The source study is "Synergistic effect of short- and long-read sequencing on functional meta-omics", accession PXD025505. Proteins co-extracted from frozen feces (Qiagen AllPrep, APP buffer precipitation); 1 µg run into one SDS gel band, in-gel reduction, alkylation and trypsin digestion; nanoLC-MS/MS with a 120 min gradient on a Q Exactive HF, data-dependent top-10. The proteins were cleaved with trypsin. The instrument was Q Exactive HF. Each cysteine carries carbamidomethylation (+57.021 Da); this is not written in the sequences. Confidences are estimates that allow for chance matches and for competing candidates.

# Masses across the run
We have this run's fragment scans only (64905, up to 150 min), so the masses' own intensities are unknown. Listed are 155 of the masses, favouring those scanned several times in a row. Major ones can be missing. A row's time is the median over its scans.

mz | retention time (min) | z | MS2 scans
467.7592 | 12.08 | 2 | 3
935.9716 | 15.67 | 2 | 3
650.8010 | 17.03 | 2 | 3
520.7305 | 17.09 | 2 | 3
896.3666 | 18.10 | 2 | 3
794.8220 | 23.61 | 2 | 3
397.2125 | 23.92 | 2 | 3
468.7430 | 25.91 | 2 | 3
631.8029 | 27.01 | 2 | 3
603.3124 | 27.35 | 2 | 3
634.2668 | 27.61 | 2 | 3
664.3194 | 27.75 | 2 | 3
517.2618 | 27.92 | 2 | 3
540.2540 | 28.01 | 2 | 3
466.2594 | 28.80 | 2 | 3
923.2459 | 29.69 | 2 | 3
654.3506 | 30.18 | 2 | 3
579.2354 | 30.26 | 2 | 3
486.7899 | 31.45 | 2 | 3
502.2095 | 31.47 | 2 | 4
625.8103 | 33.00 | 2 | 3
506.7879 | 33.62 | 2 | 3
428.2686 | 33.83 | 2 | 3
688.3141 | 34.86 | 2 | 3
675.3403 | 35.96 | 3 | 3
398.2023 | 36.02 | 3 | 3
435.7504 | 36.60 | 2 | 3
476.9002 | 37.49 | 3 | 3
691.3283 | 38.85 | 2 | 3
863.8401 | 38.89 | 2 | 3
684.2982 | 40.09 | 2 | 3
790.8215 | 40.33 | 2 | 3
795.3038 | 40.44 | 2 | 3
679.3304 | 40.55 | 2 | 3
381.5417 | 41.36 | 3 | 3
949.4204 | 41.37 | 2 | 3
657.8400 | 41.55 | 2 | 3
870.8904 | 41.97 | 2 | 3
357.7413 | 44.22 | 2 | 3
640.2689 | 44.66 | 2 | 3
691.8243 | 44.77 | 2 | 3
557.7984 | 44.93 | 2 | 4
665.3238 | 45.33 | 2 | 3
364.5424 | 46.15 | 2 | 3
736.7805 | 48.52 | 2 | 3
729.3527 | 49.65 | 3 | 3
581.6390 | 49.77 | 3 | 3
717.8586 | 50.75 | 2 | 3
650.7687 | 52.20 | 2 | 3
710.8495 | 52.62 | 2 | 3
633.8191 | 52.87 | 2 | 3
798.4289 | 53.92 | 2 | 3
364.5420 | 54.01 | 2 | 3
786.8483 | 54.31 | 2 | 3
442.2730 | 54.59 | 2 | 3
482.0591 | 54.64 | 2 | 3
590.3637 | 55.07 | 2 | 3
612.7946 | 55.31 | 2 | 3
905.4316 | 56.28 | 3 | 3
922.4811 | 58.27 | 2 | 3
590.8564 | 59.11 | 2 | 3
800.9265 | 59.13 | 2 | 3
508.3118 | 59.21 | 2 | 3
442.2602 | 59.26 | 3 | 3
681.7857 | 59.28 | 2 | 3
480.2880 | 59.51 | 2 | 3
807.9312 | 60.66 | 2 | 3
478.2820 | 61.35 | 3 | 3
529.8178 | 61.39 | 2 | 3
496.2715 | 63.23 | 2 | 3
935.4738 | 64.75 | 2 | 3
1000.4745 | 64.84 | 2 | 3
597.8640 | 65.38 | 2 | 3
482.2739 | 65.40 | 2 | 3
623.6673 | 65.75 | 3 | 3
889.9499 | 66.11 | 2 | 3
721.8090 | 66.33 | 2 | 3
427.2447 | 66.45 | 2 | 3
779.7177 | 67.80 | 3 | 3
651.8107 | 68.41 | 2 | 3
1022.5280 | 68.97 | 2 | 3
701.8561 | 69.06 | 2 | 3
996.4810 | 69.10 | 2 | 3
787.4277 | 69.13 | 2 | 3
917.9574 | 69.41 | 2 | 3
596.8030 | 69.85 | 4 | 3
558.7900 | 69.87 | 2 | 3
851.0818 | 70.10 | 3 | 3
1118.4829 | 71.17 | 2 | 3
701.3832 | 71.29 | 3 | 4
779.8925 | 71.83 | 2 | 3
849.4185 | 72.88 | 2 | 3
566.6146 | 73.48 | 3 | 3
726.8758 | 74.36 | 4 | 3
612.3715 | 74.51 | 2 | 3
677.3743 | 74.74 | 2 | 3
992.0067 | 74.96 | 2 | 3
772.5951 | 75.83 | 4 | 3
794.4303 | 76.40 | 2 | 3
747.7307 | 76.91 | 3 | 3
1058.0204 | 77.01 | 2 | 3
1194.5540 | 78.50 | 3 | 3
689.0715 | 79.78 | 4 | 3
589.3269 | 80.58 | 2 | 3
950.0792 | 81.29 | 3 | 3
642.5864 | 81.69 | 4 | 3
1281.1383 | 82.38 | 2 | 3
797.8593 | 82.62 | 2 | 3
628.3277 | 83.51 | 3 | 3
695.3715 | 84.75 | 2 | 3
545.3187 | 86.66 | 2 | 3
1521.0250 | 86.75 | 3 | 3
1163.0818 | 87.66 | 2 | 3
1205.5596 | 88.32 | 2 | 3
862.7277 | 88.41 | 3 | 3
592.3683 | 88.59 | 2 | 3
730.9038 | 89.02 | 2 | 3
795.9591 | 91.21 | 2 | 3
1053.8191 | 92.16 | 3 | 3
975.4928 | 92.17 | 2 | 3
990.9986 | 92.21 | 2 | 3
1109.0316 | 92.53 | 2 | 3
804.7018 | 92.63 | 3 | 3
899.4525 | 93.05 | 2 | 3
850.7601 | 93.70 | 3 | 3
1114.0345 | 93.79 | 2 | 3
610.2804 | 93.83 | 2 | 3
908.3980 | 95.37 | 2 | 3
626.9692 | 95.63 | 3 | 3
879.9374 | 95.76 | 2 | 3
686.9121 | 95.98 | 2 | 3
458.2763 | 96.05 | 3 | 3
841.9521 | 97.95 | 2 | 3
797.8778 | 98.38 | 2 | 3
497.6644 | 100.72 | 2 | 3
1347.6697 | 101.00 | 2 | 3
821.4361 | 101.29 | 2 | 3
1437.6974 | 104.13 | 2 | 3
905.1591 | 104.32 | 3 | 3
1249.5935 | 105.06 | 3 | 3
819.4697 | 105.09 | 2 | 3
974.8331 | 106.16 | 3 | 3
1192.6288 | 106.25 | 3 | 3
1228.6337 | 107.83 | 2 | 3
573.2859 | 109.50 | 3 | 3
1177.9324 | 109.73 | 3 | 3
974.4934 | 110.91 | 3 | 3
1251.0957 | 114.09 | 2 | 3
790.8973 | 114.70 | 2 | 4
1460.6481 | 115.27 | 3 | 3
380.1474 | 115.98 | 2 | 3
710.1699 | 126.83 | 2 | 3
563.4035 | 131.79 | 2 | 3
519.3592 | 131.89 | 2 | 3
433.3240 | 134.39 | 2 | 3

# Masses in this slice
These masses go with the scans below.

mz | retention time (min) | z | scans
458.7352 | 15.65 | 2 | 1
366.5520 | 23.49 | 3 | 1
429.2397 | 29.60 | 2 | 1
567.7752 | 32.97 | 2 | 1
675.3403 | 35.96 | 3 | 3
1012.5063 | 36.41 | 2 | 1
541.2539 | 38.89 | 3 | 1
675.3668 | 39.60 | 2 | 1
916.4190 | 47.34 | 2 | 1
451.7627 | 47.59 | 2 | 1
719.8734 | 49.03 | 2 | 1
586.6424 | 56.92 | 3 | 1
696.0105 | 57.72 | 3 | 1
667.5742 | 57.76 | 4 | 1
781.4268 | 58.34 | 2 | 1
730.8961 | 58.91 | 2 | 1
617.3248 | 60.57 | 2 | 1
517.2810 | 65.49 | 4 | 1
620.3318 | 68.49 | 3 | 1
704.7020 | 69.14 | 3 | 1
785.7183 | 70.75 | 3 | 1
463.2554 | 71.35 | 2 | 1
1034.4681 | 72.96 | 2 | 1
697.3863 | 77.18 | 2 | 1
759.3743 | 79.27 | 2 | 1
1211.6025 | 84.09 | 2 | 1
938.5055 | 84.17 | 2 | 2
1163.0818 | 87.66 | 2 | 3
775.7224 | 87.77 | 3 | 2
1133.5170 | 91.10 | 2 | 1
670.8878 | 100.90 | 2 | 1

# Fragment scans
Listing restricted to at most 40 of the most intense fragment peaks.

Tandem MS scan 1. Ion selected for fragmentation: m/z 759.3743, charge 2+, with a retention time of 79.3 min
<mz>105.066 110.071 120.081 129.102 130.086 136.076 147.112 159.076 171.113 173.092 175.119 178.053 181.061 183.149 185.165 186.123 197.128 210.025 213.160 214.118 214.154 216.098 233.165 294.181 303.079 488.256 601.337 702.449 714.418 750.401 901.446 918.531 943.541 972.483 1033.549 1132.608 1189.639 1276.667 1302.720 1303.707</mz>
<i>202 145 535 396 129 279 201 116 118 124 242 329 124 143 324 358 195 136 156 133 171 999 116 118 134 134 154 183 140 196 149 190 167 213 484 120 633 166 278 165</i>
Top candidate: GTTGTQASFMELFK [high]
Assignments: immonium F = 120.08 | y1-18 = 129.10 | y1-17 = 130.09 | y1 = 147.11 | b2 = 159.08 | y2 = 294.18 | y7 = 901.45 | y8 = 972.48

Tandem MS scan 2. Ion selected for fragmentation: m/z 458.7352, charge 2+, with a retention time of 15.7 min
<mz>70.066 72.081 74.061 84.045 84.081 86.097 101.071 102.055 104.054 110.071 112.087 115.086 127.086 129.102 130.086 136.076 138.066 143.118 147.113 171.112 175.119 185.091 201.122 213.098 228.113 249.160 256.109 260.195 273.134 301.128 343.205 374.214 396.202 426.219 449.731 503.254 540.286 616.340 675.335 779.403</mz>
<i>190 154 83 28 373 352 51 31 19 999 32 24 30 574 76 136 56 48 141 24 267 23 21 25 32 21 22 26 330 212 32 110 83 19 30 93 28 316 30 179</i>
Top candidate: HYLEGAAR [high]
Assignments: immonium E-18 = 84.05 | immonium L/I = 86.10 | immonium E = 102.06 | immonium H = 110.07 | immonium R-17 = 112.09 | immonium Y = 136.08 | y1 = 175.12 | a2 = 273.13 | b2 = 301.13 | y4 = 374.21 | b3-18 = 396.20 | p-18(2+) = 449.73 | y5 = 503.25 | y6 = 616.34 | y7 = 779.40

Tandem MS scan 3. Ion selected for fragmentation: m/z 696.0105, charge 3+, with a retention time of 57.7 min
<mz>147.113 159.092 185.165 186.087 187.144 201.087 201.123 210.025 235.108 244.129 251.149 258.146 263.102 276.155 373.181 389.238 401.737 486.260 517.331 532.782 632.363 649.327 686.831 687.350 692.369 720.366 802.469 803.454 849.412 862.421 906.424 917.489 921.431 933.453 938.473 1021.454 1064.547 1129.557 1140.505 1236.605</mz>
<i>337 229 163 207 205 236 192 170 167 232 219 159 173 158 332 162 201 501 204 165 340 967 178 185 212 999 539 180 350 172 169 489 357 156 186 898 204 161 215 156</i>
Top candidate: RTDLYAEGDFDGIDKLEK selected as M+1 [very high]
Assignments: y1 = 147.11 | internal-AE = 201.09 | internal-YA = 235.11 | internal-DK = 244.13 | y2-18 = 258.15 | internal-DF = 263.10 | y2 = 276.16 | b3 = 373.18 | y3 = 389.24 | y7(2+) = 401.74 | b4 = 486.26 | y4 = 517.33 | y9(2+) = 532.78 | y5 = 632.36 | b5 = 649.33 | a6 = 692.37 | b6 = 720.37 | y7 = 802.47 | b7 = 849.41 | b8 = 906.42 | y8 = 917.49 | b9 = 1021.45 | y9 = 1064.55 | y11 = 1236.61

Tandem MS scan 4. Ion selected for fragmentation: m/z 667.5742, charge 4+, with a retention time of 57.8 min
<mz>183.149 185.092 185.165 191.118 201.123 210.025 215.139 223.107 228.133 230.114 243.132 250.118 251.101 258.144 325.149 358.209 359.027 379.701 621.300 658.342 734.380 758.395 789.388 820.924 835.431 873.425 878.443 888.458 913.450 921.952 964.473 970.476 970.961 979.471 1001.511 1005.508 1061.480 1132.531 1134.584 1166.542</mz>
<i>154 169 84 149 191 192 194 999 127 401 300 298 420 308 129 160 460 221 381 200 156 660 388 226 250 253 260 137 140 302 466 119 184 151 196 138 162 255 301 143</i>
Top candidate: SYLEAFNSN(deam)GNNLQLKDPTCRPK [high]
Assignments: a2 = 223.11 | b2 = 251.10 | y6(2+) = 379.70 | y6 = 758.40 | y14(2+) = 820.92 | y7 = 873.43 | y15(2+) = 878.44 | y16-17(2+) = 913.45 | y16(2+) = 921.95 | y17-17(2+) = 970.48 | y8 = 1001.51

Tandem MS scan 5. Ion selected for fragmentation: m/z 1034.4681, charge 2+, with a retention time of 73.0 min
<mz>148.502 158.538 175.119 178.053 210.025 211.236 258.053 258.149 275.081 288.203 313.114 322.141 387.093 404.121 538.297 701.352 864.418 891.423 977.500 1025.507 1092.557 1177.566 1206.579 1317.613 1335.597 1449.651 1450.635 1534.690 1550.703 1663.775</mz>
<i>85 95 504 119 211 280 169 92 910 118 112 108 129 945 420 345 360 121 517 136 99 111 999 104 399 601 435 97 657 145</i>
Top candidate: NCELTNEGGDIYYSYLR selected as M+1 [very high]
Assignments: y1 = 175.12 | b2-17 = 258.05 | b2 = 275.08 | y2 = 288.20 | b3-17 = 387.09 | b3 = 404.12 | y4 = 538.30 | y5 = 701.35 | y6 = 864.42 | y7 = 977.50 | y8 = 1092.56 | y10 = 1206.58 | y11-18 = 1317.61 | y11 = 1335.60 | y12 = 1449.65 | y13 = 1550.70 | y14 = 1663.78

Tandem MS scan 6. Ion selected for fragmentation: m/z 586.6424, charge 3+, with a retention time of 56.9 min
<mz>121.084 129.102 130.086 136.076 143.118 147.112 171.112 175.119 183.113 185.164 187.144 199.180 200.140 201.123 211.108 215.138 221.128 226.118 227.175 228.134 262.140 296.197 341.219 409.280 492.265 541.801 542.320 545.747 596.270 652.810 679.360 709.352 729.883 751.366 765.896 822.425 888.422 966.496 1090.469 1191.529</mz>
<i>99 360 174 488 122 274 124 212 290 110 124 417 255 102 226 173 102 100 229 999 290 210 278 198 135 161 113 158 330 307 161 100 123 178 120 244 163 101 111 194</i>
Top candidate: LNLIITSDHGMTTVDK [very high]
Assignments: y1-18 = 129.10 | y1-17 = 130.09 | y1 = 147.11 | internal-TV-18 = 183.11 | internal-IT-28 = 187.14 | internal-LI-28 = 199.18 | a2 = 200.14 | internal-TV = 201.12 | b2-17 = 211.11 | internal-IT = 215.14 | internal-LI = 227.18 | b2 = 228.13 | y2 = 262.14 | b3 = 341.22 | y10(2+) = 545.75 | y11(2+) = 596.27 | y12(2+) = 652.81 | y13(2+) = 709.35 | y7 = 751.37 | y14(2+) = 765.90 | y8 = 888.42 | y11 = 1191.53

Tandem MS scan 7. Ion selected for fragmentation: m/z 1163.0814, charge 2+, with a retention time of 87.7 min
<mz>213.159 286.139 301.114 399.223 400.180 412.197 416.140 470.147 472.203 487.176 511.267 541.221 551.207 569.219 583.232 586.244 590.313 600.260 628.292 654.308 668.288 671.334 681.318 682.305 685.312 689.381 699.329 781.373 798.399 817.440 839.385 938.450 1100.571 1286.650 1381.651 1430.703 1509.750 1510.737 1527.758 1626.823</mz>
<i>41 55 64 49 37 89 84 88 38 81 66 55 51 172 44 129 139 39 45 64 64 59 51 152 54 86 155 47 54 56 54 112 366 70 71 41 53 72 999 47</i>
Top candidate: IVNGEDAVPGSWPWQVSLQDK [very high]
Assignments: b2 = 213.16 | internal-DAV = 286.14 | internal-NGE = 301.11 | internal-VNGE = 400.18 | internal-PWQ = 412.20 | internal-NGED = 416.14 | internal-PWQV = 511.27 | y5 = 590.31 | b6 = 628.29 | a7 = 671.33 | b7-18 = 681.32 | b7-17 = 682.31 | y6 = 689.38 | b7 = 699.33 | b8-17 = 781.37 | b8 = 798.40 | y7 = 817.44 | y9 = 1100.57 | y10 = 1286.65 | y12 = 1430.70 | y13-18 = 1509.75 | y13-17 = 1510.74 | y13 = 1527.76 | y14 = 1626.82

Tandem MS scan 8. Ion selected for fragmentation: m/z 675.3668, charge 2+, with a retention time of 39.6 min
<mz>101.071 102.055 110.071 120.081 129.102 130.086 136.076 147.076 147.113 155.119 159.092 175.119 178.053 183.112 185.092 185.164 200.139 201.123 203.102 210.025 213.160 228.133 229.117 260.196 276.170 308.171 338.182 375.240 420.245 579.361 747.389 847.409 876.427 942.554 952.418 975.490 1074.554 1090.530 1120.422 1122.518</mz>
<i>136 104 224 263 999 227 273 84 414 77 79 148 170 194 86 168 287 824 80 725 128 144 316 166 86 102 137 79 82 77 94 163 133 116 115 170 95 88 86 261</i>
Top candidate: KFVVETADAEIK [very high]
Assignments: immonium E = 102.06 | immonium F = 120.08 | y1-18 = 129.10 | y1-17 = 130.09 | y1 = 147.11 | y2 = 260.20 | b2 = 276.17 | b3 = 375.24 | y7 = 747.39 | y8 = 876.43 | y9 = 975.49 | y10 = 1074.55 | b10 = 1090.53

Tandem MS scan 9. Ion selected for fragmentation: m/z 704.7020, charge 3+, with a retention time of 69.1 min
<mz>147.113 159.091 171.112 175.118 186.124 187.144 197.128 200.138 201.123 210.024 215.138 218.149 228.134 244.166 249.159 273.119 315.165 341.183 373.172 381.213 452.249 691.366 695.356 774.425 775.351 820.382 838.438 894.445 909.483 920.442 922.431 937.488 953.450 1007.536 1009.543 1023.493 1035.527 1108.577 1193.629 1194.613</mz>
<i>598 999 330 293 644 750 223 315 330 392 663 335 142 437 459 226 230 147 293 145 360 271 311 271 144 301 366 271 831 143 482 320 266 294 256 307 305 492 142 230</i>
Top candidate: GKEFEDGKLTLEDVVAYAK [very high]
Assignments: y1 = 147.11 | b2 = 186.12 | y2-18 = 200.14 | y2-17 = 201.12 | y2 = 218.15 | b3 = 315.17 | y3 = 381.21 | y4 = 452.25 | y8 = 894.45 | y9 = 1007.54 | y10 = 1108.58

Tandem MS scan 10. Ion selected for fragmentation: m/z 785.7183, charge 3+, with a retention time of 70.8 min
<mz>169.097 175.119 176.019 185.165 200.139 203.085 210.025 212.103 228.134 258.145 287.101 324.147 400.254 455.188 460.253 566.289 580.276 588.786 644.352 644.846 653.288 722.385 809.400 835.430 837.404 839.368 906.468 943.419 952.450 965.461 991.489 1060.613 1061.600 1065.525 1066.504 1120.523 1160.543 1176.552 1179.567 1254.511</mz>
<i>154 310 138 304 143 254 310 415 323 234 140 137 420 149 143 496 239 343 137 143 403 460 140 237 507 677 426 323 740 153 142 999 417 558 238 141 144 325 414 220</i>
Top candidate: DGTEIHWIINPNQDGVYQQK [high]
Assignments: internal-IN-28 = 200.14 | internal-NP = 212.10 | internal-IN = 228.13 | y2-17 = 258.15 | internal-PNQD = 455.19 | y4 = 566.29 | y10-17(2+) = 580.28 | y10(2+) = 588.79 | b6 = 653.29 | y6 = 722.39 | y7 = 837.40 | b7 = 839.37 | b8 = 952.45 | y8 = 965.46 | b9 = 1065.53 | y10 = 1176.55 | b10 = 1179.57

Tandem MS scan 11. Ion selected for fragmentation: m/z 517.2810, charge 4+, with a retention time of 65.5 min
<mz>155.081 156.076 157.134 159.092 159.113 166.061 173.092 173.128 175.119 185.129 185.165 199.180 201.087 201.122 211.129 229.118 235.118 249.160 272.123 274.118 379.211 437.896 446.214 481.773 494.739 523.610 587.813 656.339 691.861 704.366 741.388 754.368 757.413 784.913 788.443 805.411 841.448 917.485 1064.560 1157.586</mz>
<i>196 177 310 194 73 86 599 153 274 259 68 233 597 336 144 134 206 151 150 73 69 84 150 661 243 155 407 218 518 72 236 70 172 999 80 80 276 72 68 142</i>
Top candidate: AEALISVAHPDFREELIR [very high]
Assignments: internal-AL-28 = 157.13 | a2 = 173.09 | internal-IS-28 = 173.13 | y1 = 175.12 | internal-AL = 185.13 | b2 = 201.09 | internal-IS = 201.12 | internal-HP = 235.12 | b3 = 272.12 | y10(3+) = 437.90 | y7(2+) = 481.77 | y13(3+) = 523.61 | y9(2+) = 587.81 | y10(2+) = 656.34 | y11(2+) = 691.86 | b13(2+) = 704.37 | y12(2+) = 741.39 | y13(2+) = 784.91 | y14(2+) = 841.45 | y9-17 = 1157.59

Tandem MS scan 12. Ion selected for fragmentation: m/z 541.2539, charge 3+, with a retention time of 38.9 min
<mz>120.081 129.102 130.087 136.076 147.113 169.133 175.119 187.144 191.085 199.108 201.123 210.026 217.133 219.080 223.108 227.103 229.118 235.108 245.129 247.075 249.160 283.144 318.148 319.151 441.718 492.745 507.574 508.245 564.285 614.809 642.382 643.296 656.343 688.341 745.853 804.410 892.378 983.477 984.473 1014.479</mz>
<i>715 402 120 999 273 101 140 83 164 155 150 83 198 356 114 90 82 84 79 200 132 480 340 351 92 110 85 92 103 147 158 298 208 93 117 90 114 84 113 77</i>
Top candidate: MDFTLDQKHEMAR [very high]
Assignments: immonium F = 120.08 | y1 = 175.12 | a2 = 219.08 | b2 = 247.08 | y7-17(2+) = 441.72 | y9(2+) = 564.29 | y10(2+) = 614.81 | y5 = 643.30 | y11(2+) = 688.34 | y12(2+) = 745.85 | y8 = 1014.48

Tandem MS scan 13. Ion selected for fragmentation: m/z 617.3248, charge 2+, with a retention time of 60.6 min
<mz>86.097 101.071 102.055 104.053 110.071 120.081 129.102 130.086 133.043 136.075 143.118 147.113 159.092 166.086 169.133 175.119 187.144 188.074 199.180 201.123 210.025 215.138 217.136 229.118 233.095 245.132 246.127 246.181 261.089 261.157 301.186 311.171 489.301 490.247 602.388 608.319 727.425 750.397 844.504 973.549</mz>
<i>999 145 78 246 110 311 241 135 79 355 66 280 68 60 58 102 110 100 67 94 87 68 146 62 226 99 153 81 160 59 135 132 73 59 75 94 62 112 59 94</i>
Top candidate: MEEELLTAGLK [very high]
Assignments: immonium L/I = 86.10 | immonium E = 102.06 | immonium M = 104.05 | y1-18 = 129.10 | y1-17 = 130.09 | y1 = 147.11 | internal-LT-28 = 187.14 | internal-LT = 215.14 | a2 = 233.10 | b2 = 261.09 | y5 = 489.30 | y6 = 602.39 | p-18(2+) = 608.32 | y8 = 844.50 | y9 = 973.55

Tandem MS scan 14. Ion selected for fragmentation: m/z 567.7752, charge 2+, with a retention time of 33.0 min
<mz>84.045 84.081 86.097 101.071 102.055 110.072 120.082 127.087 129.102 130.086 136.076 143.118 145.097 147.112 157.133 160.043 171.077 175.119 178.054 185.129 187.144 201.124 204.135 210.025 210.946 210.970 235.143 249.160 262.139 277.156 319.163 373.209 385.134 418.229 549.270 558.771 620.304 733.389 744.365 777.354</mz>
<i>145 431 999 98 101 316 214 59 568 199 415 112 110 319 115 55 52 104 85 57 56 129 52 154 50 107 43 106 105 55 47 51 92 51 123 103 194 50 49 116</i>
Top candidate: QSADIAMGVDK [very high]
Assignments: immonium Q-17 = 84.05 | immonium K-17 = 84.08 | immonium L/I = 86.10 | a1 = 101.07 | y1-18 = 129.10 | y1-17 = 130.09 | y1 = 147.11 | y2 = 262.14 | b4-17 = 385.13 | y4 = 418.23 | y5 = 549.27 | p-18(2+) = 558.77 | y6 = 620.30 | y7 = 733.39

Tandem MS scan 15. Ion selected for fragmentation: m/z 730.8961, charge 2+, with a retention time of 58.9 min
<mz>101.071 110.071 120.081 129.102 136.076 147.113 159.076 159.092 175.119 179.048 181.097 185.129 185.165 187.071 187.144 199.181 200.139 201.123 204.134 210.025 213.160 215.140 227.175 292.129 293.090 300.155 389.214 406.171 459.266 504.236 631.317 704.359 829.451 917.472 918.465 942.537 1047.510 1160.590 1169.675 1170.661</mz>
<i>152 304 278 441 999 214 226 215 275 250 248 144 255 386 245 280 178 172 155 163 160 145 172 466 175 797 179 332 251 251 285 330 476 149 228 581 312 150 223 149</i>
Top candidate: YQNILVVGDNAVR [very high]
Assignments: immonium Q = 101.07 | immonium Y = 136.08 | y1 = 175.12 | b2 = 292.13 | b3 = 406.17 | y4 = 459.27 | y6 = 631.32 | y8 = 829.45 | y9 = 942.54

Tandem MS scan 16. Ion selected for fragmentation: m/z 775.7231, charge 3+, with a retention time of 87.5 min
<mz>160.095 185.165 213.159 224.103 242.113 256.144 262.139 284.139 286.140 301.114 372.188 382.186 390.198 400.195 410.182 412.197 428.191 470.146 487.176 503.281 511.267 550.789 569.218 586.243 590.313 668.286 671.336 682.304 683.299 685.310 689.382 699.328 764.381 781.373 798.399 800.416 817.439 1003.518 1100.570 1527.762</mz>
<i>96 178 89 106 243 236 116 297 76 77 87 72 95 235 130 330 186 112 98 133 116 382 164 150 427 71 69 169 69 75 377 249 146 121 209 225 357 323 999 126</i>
Same neutral mass as scan 7, in a different charge state and at about the same time. Recurring here: that scan's b2, b7, b8, y5, y6, y7, y9 and y13.
Top candidate: IVNGEDAVPGSWPWQVSLQDK [very high]
Assignments: a2 = 185.17 | b2 = 213.16 | internal-PGS-18 = 224.10 | internal-PGS = 242.11 | internal-WP-28 = 256.14 | y2 = 262.14 | internal-WP = 284.14 | internal-DAV = 286.14 | internal-NGE = 301.11 | y3-18 = 372.19 | y3 = 390.20 | internal-PWQ = 412.20 | internal-PGSW = 428.19 | y4 = 503.28 | internal-PWQV = 511.27 | y9(2+) = 550.79 | y5 = 590.31 | a7 = 671.34 | b7-17 = 682.30 | y6 = 689.38 | b7 = 699.33 | y13(2+) = 764.38 | b8-17 = 781.37 | b8 = 798.40 | y7-17 = 800.42 | y7 = 817.44 | y8 = 1003.52 | y9 = 1100.57 | y13 = 1527.76

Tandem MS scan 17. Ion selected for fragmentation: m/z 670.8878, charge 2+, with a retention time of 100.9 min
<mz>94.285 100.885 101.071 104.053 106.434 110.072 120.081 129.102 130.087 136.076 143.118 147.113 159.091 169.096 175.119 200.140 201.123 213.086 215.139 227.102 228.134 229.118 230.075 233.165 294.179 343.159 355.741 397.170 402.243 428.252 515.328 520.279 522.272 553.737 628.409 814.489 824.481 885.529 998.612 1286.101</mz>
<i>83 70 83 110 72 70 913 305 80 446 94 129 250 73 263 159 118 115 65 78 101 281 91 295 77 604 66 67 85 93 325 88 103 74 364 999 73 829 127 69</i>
Top candidate: LDNLAWLLNLR [very high]
Assignments: immonium W = 159.09 | y1 = 175.12 | internal-NL-28 = 200.14 | a2 = 201.12 | internal-NL = 228.13 | b2 = 229.12 | internal-DN = 230.08 | b3 = 343.16 | y3 = 402.24 | y4 = 515.33 | y5 = 628.41 | y6 = 814.49 | y7 = 885.53 | y8 = 998.61

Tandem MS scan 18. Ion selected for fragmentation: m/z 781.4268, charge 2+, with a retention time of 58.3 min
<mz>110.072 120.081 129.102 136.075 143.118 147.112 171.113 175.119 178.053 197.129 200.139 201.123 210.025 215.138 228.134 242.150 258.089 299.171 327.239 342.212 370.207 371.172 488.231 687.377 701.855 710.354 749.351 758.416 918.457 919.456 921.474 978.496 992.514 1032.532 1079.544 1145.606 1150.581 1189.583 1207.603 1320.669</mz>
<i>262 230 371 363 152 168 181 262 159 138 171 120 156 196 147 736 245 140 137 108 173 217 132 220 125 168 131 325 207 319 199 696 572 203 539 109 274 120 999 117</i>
Top candidate: AGIIGATGYAGNEIVR [high]
Assignments: immonium Y = 136.08 | internal-GI-28 = 143.12 | internal-GI = 171.11 | y1 = 175.12 | b3 = 242.15 | y6 = 687.38 | y7 = 758.42 | y8 = 921.47 | y9 = 978.50 | y10 = 1079.54 | y11 = 1150.58 | y12-18 = 1189.58 | y12 = 1207.60

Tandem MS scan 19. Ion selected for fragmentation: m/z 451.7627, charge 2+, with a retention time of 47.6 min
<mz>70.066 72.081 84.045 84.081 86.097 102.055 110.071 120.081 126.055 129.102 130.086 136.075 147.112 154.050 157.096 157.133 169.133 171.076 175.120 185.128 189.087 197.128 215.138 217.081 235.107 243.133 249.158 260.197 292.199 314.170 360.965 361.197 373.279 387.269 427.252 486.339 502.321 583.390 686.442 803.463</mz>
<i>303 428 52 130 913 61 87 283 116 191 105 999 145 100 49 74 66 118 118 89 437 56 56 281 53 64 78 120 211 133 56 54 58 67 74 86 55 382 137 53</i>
Top candidate: SEALEILK [low] / SEAIEILK [low] / TDLALELK [very low]
Assignments under the best match: immonium E-18 = 84.05 | immonium K-17 = 84.08 | immonium L/I = 86.10 | immonium E = 102.06 | y1-18 = 129.10 | y1-17 = 130.09 | y1 = 147.11 | a2 = 189.09 | b2 = 217.08 | y2 = 260.20 | internal-EAL = 314.17 | y3 = 373.28 | internal-ALEI = 427.25 | y4 = 502.32 | y6 = 686.44

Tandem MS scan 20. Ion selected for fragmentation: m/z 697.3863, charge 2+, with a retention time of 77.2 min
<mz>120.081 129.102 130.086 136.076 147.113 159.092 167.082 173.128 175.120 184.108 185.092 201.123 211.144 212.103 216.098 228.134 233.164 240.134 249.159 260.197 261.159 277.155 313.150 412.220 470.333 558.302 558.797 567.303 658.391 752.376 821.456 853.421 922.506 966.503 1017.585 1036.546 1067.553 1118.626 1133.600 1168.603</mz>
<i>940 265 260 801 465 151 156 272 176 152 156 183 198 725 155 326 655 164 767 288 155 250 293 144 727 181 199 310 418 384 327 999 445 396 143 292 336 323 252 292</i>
Top candidate: LFPNTYGMPLIK [high]
Assignments: immonium F = 120.08 | y1-18 = 129.10 | y1-17 = 130.09 | immonium Y = 136.08 | y1 = 147.11 | internal-PN-28 = 184.11 | internal-PL = 211.14 | internal-PN = 212.10 | internal-NT = 216.10 | a2 = 233.16 | y2 = 260.20 | b2 = 261.16 | internal-PNT = 313.15 | y4 = 470.33 | y10-18(2+) = 558.30 | y10(2+) = 567.30 | y6 = 658.39 | y7 = 821.46 | y8 = 922.51 | y9 = 1036.55 | y10 = 1133.60
Probably mixed in: LNTTITGLEMFR (2+), giving y1 = 175.12 | b2 = 228.13 | y6 = 752.38 | y7 = 853.42 | y8 = 966.50 | y9 = 1067.55 | y10 = 1168.60

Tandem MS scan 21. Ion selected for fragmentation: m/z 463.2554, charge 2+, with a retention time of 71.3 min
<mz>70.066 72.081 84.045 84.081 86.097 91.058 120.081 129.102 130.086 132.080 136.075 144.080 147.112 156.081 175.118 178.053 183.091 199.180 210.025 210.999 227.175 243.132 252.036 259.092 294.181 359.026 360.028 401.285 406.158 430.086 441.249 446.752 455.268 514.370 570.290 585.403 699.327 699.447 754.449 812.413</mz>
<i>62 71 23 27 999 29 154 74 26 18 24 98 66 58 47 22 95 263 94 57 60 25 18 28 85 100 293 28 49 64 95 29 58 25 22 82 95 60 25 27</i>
Top candidate: LLEEFFK [very high]
Assignments: immonium E-18 = 84.05 | immonium K-17 = 84.08 | immonium L/I = 86.10 | immonium F = 120.08 | y1-18 = 129.10 | y1-17 = 130.09 | y1 = 147.11 | a2 = 199.18 | b2 = 227.18 | internal-LE = 243.13 | internal-EE = 259.09 | y2 = 294.18 | internal-EEF = 406.16 | y3 = 441.25 | y4 = 570.29 | y5 = 699.33 | y6 = 812.41

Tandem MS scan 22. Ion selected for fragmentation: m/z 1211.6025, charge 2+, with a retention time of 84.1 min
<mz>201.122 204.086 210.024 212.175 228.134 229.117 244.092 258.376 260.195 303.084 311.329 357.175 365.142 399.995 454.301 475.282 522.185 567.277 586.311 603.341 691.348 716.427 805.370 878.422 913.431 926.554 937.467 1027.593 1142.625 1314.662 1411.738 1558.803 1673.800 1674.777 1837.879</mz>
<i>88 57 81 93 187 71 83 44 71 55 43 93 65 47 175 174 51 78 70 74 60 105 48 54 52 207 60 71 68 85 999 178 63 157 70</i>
Top candidate: no reliable match

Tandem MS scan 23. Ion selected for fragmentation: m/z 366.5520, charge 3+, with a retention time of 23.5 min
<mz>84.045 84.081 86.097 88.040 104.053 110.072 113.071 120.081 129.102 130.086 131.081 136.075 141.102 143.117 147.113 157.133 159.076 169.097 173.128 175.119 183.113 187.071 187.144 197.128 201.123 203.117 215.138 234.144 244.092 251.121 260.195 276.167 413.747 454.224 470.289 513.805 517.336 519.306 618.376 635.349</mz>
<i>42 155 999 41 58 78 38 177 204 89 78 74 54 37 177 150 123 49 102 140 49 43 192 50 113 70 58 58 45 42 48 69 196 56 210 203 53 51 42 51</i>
Top candidate: ASIGREPIVR [high]
Assignments: immonium E-18 = 84.05 | immonium L/I = 86.10 | a2 = 131.08 | b2 = 159.08 | internal-SI-28 = 173.13 | y1 = 175.12 | internal-SI-18 = 183.11 | internal-SI = 201.12 | y7(3+) = 276.17 | y7(2+) = 413.75 | y8(2+) = 470.29 | y9(2+) = 513.81

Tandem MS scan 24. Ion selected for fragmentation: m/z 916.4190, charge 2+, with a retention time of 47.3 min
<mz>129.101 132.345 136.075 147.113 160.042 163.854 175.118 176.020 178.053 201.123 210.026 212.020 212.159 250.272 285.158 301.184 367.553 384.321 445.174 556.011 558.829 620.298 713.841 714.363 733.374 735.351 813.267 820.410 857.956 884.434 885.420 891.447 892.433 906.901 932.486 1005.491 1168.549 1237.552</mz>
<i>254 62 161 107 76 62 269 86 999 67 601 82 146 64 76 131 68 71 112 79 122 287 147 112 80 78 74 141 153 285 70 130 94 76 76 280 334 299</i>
Top candidate: TGFNQDYNASISGATER selected as M+1 [high]
Assignments: immonium Y = 136.08 | y1 = 175.12 | y6 = 620.30 | y7 = 733.37 | y8 = 820.41 | y9 = 891.45 | p-18(2+) = 906.90 | y10 = 1005.49 | y11 = 1168.55

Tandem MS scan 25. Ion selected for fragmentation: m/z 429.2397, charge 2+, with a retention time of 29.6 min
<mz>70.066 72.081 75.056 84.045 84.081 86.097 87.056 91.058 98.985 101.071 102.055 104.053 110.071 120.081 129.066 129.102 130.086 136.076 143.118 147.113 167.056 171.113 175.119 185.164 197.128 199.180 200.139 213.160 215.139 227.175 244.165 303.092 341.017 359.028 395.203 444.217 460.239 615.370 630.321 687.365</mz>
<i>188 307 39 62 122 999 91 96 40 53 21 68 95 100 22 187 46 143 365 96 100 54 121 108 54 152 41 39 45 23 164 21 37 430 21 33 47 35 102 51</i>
Top candidate: GINLSEPK [high]
Assignments: immonium P = 70.07 | immonium E-18 = 84.05 | immonium K-17 = 84.08 | immonium L/I = 86.10 | immonium N = 87.06 | immonium E = 102.06 | y1-18 = 129.10 | y1-17 = 130.09 | a2 = 143.12 | y1 = 147.11 | b2 = 171.11 | y2 = 244.17 | y4 = 460.24 | y6 = 687.37

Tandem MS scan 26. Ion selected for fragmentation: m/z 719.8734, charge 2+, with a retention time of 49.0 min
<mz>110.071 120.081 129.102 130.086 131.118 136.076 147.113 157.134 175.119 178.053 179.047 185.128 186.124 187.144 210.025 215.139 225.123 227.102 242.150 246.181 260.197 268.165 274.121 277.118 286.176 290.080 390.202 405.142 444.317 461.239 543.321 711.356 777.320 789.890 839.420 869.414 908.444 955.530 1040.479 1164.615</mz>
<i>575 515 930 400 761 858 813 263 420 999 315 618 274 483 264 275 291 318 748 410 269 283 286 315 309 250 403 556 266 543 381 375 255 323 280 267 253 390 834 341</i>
Top candidate: LATLGNSAGMYGGVK [very high]
Assignments: y1-18 = 129.10 | y1-17 = 130.09 | immonium Y = 136.08 | y1 = 147.11 | a2 = 157.13 | b2 = 185.13 | y2 = 246.18 | b3-18 = 268.17 | b3 = 286.18 | y7 = 711.36 | y9 = 869.41 | y11 = 1040.48

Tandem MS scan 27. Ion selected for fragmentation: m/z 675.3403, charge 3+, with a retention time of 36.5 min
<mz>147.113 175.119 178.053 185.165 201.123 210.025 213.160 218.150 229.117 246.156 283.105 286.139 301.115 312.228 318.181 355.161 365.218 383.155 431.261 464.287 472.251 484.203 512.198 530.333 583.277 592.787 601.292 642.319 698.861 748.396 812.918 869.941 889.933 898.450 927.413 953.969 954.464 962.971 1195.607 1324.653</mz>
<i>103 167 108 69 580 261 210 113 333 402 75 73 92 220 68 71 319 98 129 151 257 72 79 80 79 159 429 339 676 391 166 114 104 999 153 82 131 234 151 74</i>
Top candidate: VEGNEVLVTRPNDEPEAR [very high]
Assignments: y1 = 175.12 | internal-VL-28 = 185.17 | a2 = 201.12 | internal-VL = 213.16 | b2 = 229.12 | y2 = 246.16 | internal-EGN-18 = 283.11 | b3 = 286.14 | internal-EGN = 301.12 | internal-VLV = 312.23 | b4-17 = 383.16 | y4 = 472.25 | b5-17 = 512.20 | y5-18 = 583.28 | y10(2+) = 592.79 | y5 = 601.29 | y11(2+) = 642.32 | y12(2+) = 698.86 | y13(2+) = 748.40 | y14(2+) = 812.92 | y15(2+) = 869.94 | b16(2+) = 889.93 | y16(2+) = 898.45 | y8 = 927.41 | y17-18(2+) = 953.97 | y17-17(2+) = 954.46 | y17(2+) = 962.97

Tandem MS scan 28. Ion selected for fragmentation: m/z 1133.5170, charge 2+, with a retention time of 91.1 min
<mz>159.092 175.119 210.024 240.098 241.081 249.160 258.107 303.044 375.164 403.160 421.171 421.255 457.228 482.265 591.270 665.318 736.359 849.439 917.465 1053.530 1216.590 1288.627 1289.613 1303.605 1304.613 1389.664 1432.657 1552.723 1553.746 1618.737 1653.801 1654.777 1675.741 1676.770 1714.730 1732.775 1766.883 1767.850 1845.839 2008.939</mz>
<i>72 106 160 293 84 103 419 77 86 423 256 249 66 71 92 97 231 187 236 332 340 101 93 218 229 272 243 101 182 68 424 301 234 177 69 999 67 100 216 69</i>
Top candidate: Q(deam)QYIGGGEESYGFLAEDFVR [high]
Assignments: y1 = 175.12 | b2-18 = 240.10 | b2-17 = 241.08 | b2 = 258.11 | b3-18 = 403.16 | b3 = 421.17 | y3 = 421.26 | b5 = 591.27 | y5 = 665.32 | y6 = 736.36 | y7 = 849.44 | y9 = 1053.53 | y10 = 1216.59 | y11 = 1303.61 | y11 M+1 = 1304.61 | y12 = 1432.66 | y14 = 1618.74 | y15 = 1675.74 | y16-18 = 1714.73 | y16 = 1732.78 | y17 = 1845.84 | y18 = 2008.94

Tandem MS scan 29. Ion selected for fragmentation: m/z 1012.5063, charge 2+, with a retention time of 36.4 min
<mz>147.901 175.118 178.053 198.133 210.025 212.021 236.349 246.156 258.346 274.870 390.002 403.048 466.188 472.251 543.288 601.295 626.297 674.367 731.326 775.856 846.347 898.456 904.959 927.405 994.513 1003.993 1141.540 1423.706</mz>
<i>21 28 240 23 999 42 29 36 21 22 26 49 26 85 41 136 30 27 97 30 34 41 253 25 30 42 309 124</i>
Same neutral mass as scan 27, at another charge and at about the same time. Shared peaks include that scan's y1, y2, y4, y5, y8 and y16(2+).
Top candidate: VEGNEVLVTRPNDEPEAR [high]
Assignments: y1 = 175.12 | y2 = 246.16 | y4 = 472.25 | y5 = 601.30 | y16(2+) = 898.46 | y8 = 927.41 | p-17(2+) = 1003.99 | b13 = 1423.71

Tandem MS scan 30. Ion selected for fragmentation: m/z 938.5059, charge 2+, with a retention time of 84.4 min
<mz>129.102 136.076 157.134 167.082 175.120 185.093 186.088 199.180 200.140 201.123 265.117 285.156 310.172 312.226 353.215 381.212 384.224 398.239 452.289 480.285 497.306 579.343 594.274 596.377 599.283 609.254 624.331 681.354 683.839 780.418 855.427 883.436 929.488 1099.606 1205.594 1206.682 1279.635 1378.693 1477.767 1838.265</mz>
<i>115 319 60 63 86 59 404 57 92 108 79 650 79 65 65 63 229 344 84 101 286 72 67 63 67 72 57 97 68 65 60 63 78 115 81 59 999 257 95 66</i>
Top candidate: ANVLVVPCLEVGNISYK selected as M+1 [very high]
Assignments: y1-18 = 129.10 | immonium Y = 136.08 | b2 = 186.09 | internal-IS = 201.12 | b3 = 285.16 | y2 = 310.17 | internal-VLV = 312.23 | b4-17 = 381.21 | internal-VGNI = 384.22 | b4 = 398.24 | b5-17 = 480.29 | b5 = 497.31 | b6-17 = 579.34 | b6 = 596.38 | internal-PCLEV = 599.28 | y5 = 624.33 | y6 = 681.35 | y7 = 780.42 | p-17(2+) = 929.49 | y11 = 1279.64 | y12 = 1378.69 | y13 = 1477.77

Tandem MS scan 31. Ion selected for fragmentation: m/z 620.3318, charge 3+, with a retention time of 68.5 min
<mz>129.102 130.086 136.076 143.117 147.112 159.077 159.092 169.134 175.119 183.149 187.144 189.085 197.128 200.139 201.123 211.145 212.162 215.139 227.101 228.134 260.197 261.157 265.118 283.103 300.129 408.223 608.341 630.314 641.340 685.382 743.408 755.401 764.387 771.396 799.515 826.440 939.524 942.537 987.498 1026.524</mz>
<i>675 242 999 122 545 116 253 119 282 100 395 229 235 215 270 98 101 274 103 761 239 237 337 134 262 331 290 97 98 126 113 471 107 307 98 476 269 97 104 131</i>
Top candidate: KAEGTGTLTAGVSYIFGGK selected as M+2 [high]
Assignments: y1-18 = 129.10 | y1-17 = 130.09 | immonium Y = 136.08 | y1 = 147.11 | b2 = 200.14 | internal-AGV = 228.13 | y3 = 261.16 | y4 = 408.22 | y7 = 771.40 | b11 = 987.50

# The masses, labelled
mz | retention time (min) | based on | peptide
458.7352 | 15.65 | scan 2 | HYLEGAAR
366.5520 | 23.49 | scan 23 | ASIGREPIVR
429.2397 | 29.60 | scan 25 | GINLSEPK
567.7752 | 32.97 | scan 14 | QSADIAMGVDK
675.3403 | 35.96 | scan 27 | VEGNEVLVTRPNDEPEAR
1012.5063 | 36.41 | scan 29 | VEGNEVLVTRPNDEPEAR
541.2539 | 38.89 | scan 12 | MDFTLDQKHEMAR
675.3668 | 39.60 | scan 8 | KFVVETADAEIK
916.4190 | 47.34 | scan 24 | TGFNQDYNASISGATER selected as M+1
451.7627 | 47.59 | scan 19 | SEALEILK (I or L uncertain)
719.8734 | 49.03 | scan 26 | LATLGNSAGMYGGVK
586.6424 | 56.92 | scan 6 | LNLIITSDHGMTTVDK
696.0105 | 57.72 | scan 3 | RTDLYAEGDFDGIDKLEK selected as M+1
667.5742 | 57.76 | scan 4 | SYLEAFNSN(deam)GNNLQLKDPTCRPK
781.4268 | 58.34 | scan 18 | AGIIGATGYAGNEIVR
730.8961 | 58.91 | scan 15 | YQNILVVGDNAVR
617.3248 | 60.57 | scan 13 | MEEELLTAGLK
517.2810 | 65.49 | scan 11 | AEALISVAHPDFREELIR
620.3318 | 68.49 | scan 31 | KAEGTGTLTAGVSYIFGGK selected as M+2
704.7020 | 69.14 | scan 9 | GKEFEDGKLTLEDVVAYAK
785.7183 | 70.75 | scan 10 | DGTEIHWIINPNQDGVYQQK
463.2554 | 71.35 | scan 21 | LLEEFFK
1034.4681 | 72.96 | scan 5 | NCELTNEGGDIYYSYLR selected as M+1
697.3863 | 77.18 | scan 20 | LFPNTYGMPLIK
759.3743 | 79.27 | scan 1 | GTTGTQASFMELFK
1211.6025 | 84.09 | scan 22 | unknown
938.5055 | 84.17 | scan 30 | ANVLVVPCLEVGNISYK selected as M+1
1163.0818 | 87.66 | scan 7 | IVNGEDAVPGSWPWQVSLQDK
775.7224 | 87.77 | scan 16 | IVNGEDAVPGSWPWQVSLQDK
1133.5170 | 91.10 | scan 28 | Q(deam)QYIGGGEESYGFLAEDFVR
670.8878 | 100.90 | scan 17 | LDNLAWLLNLR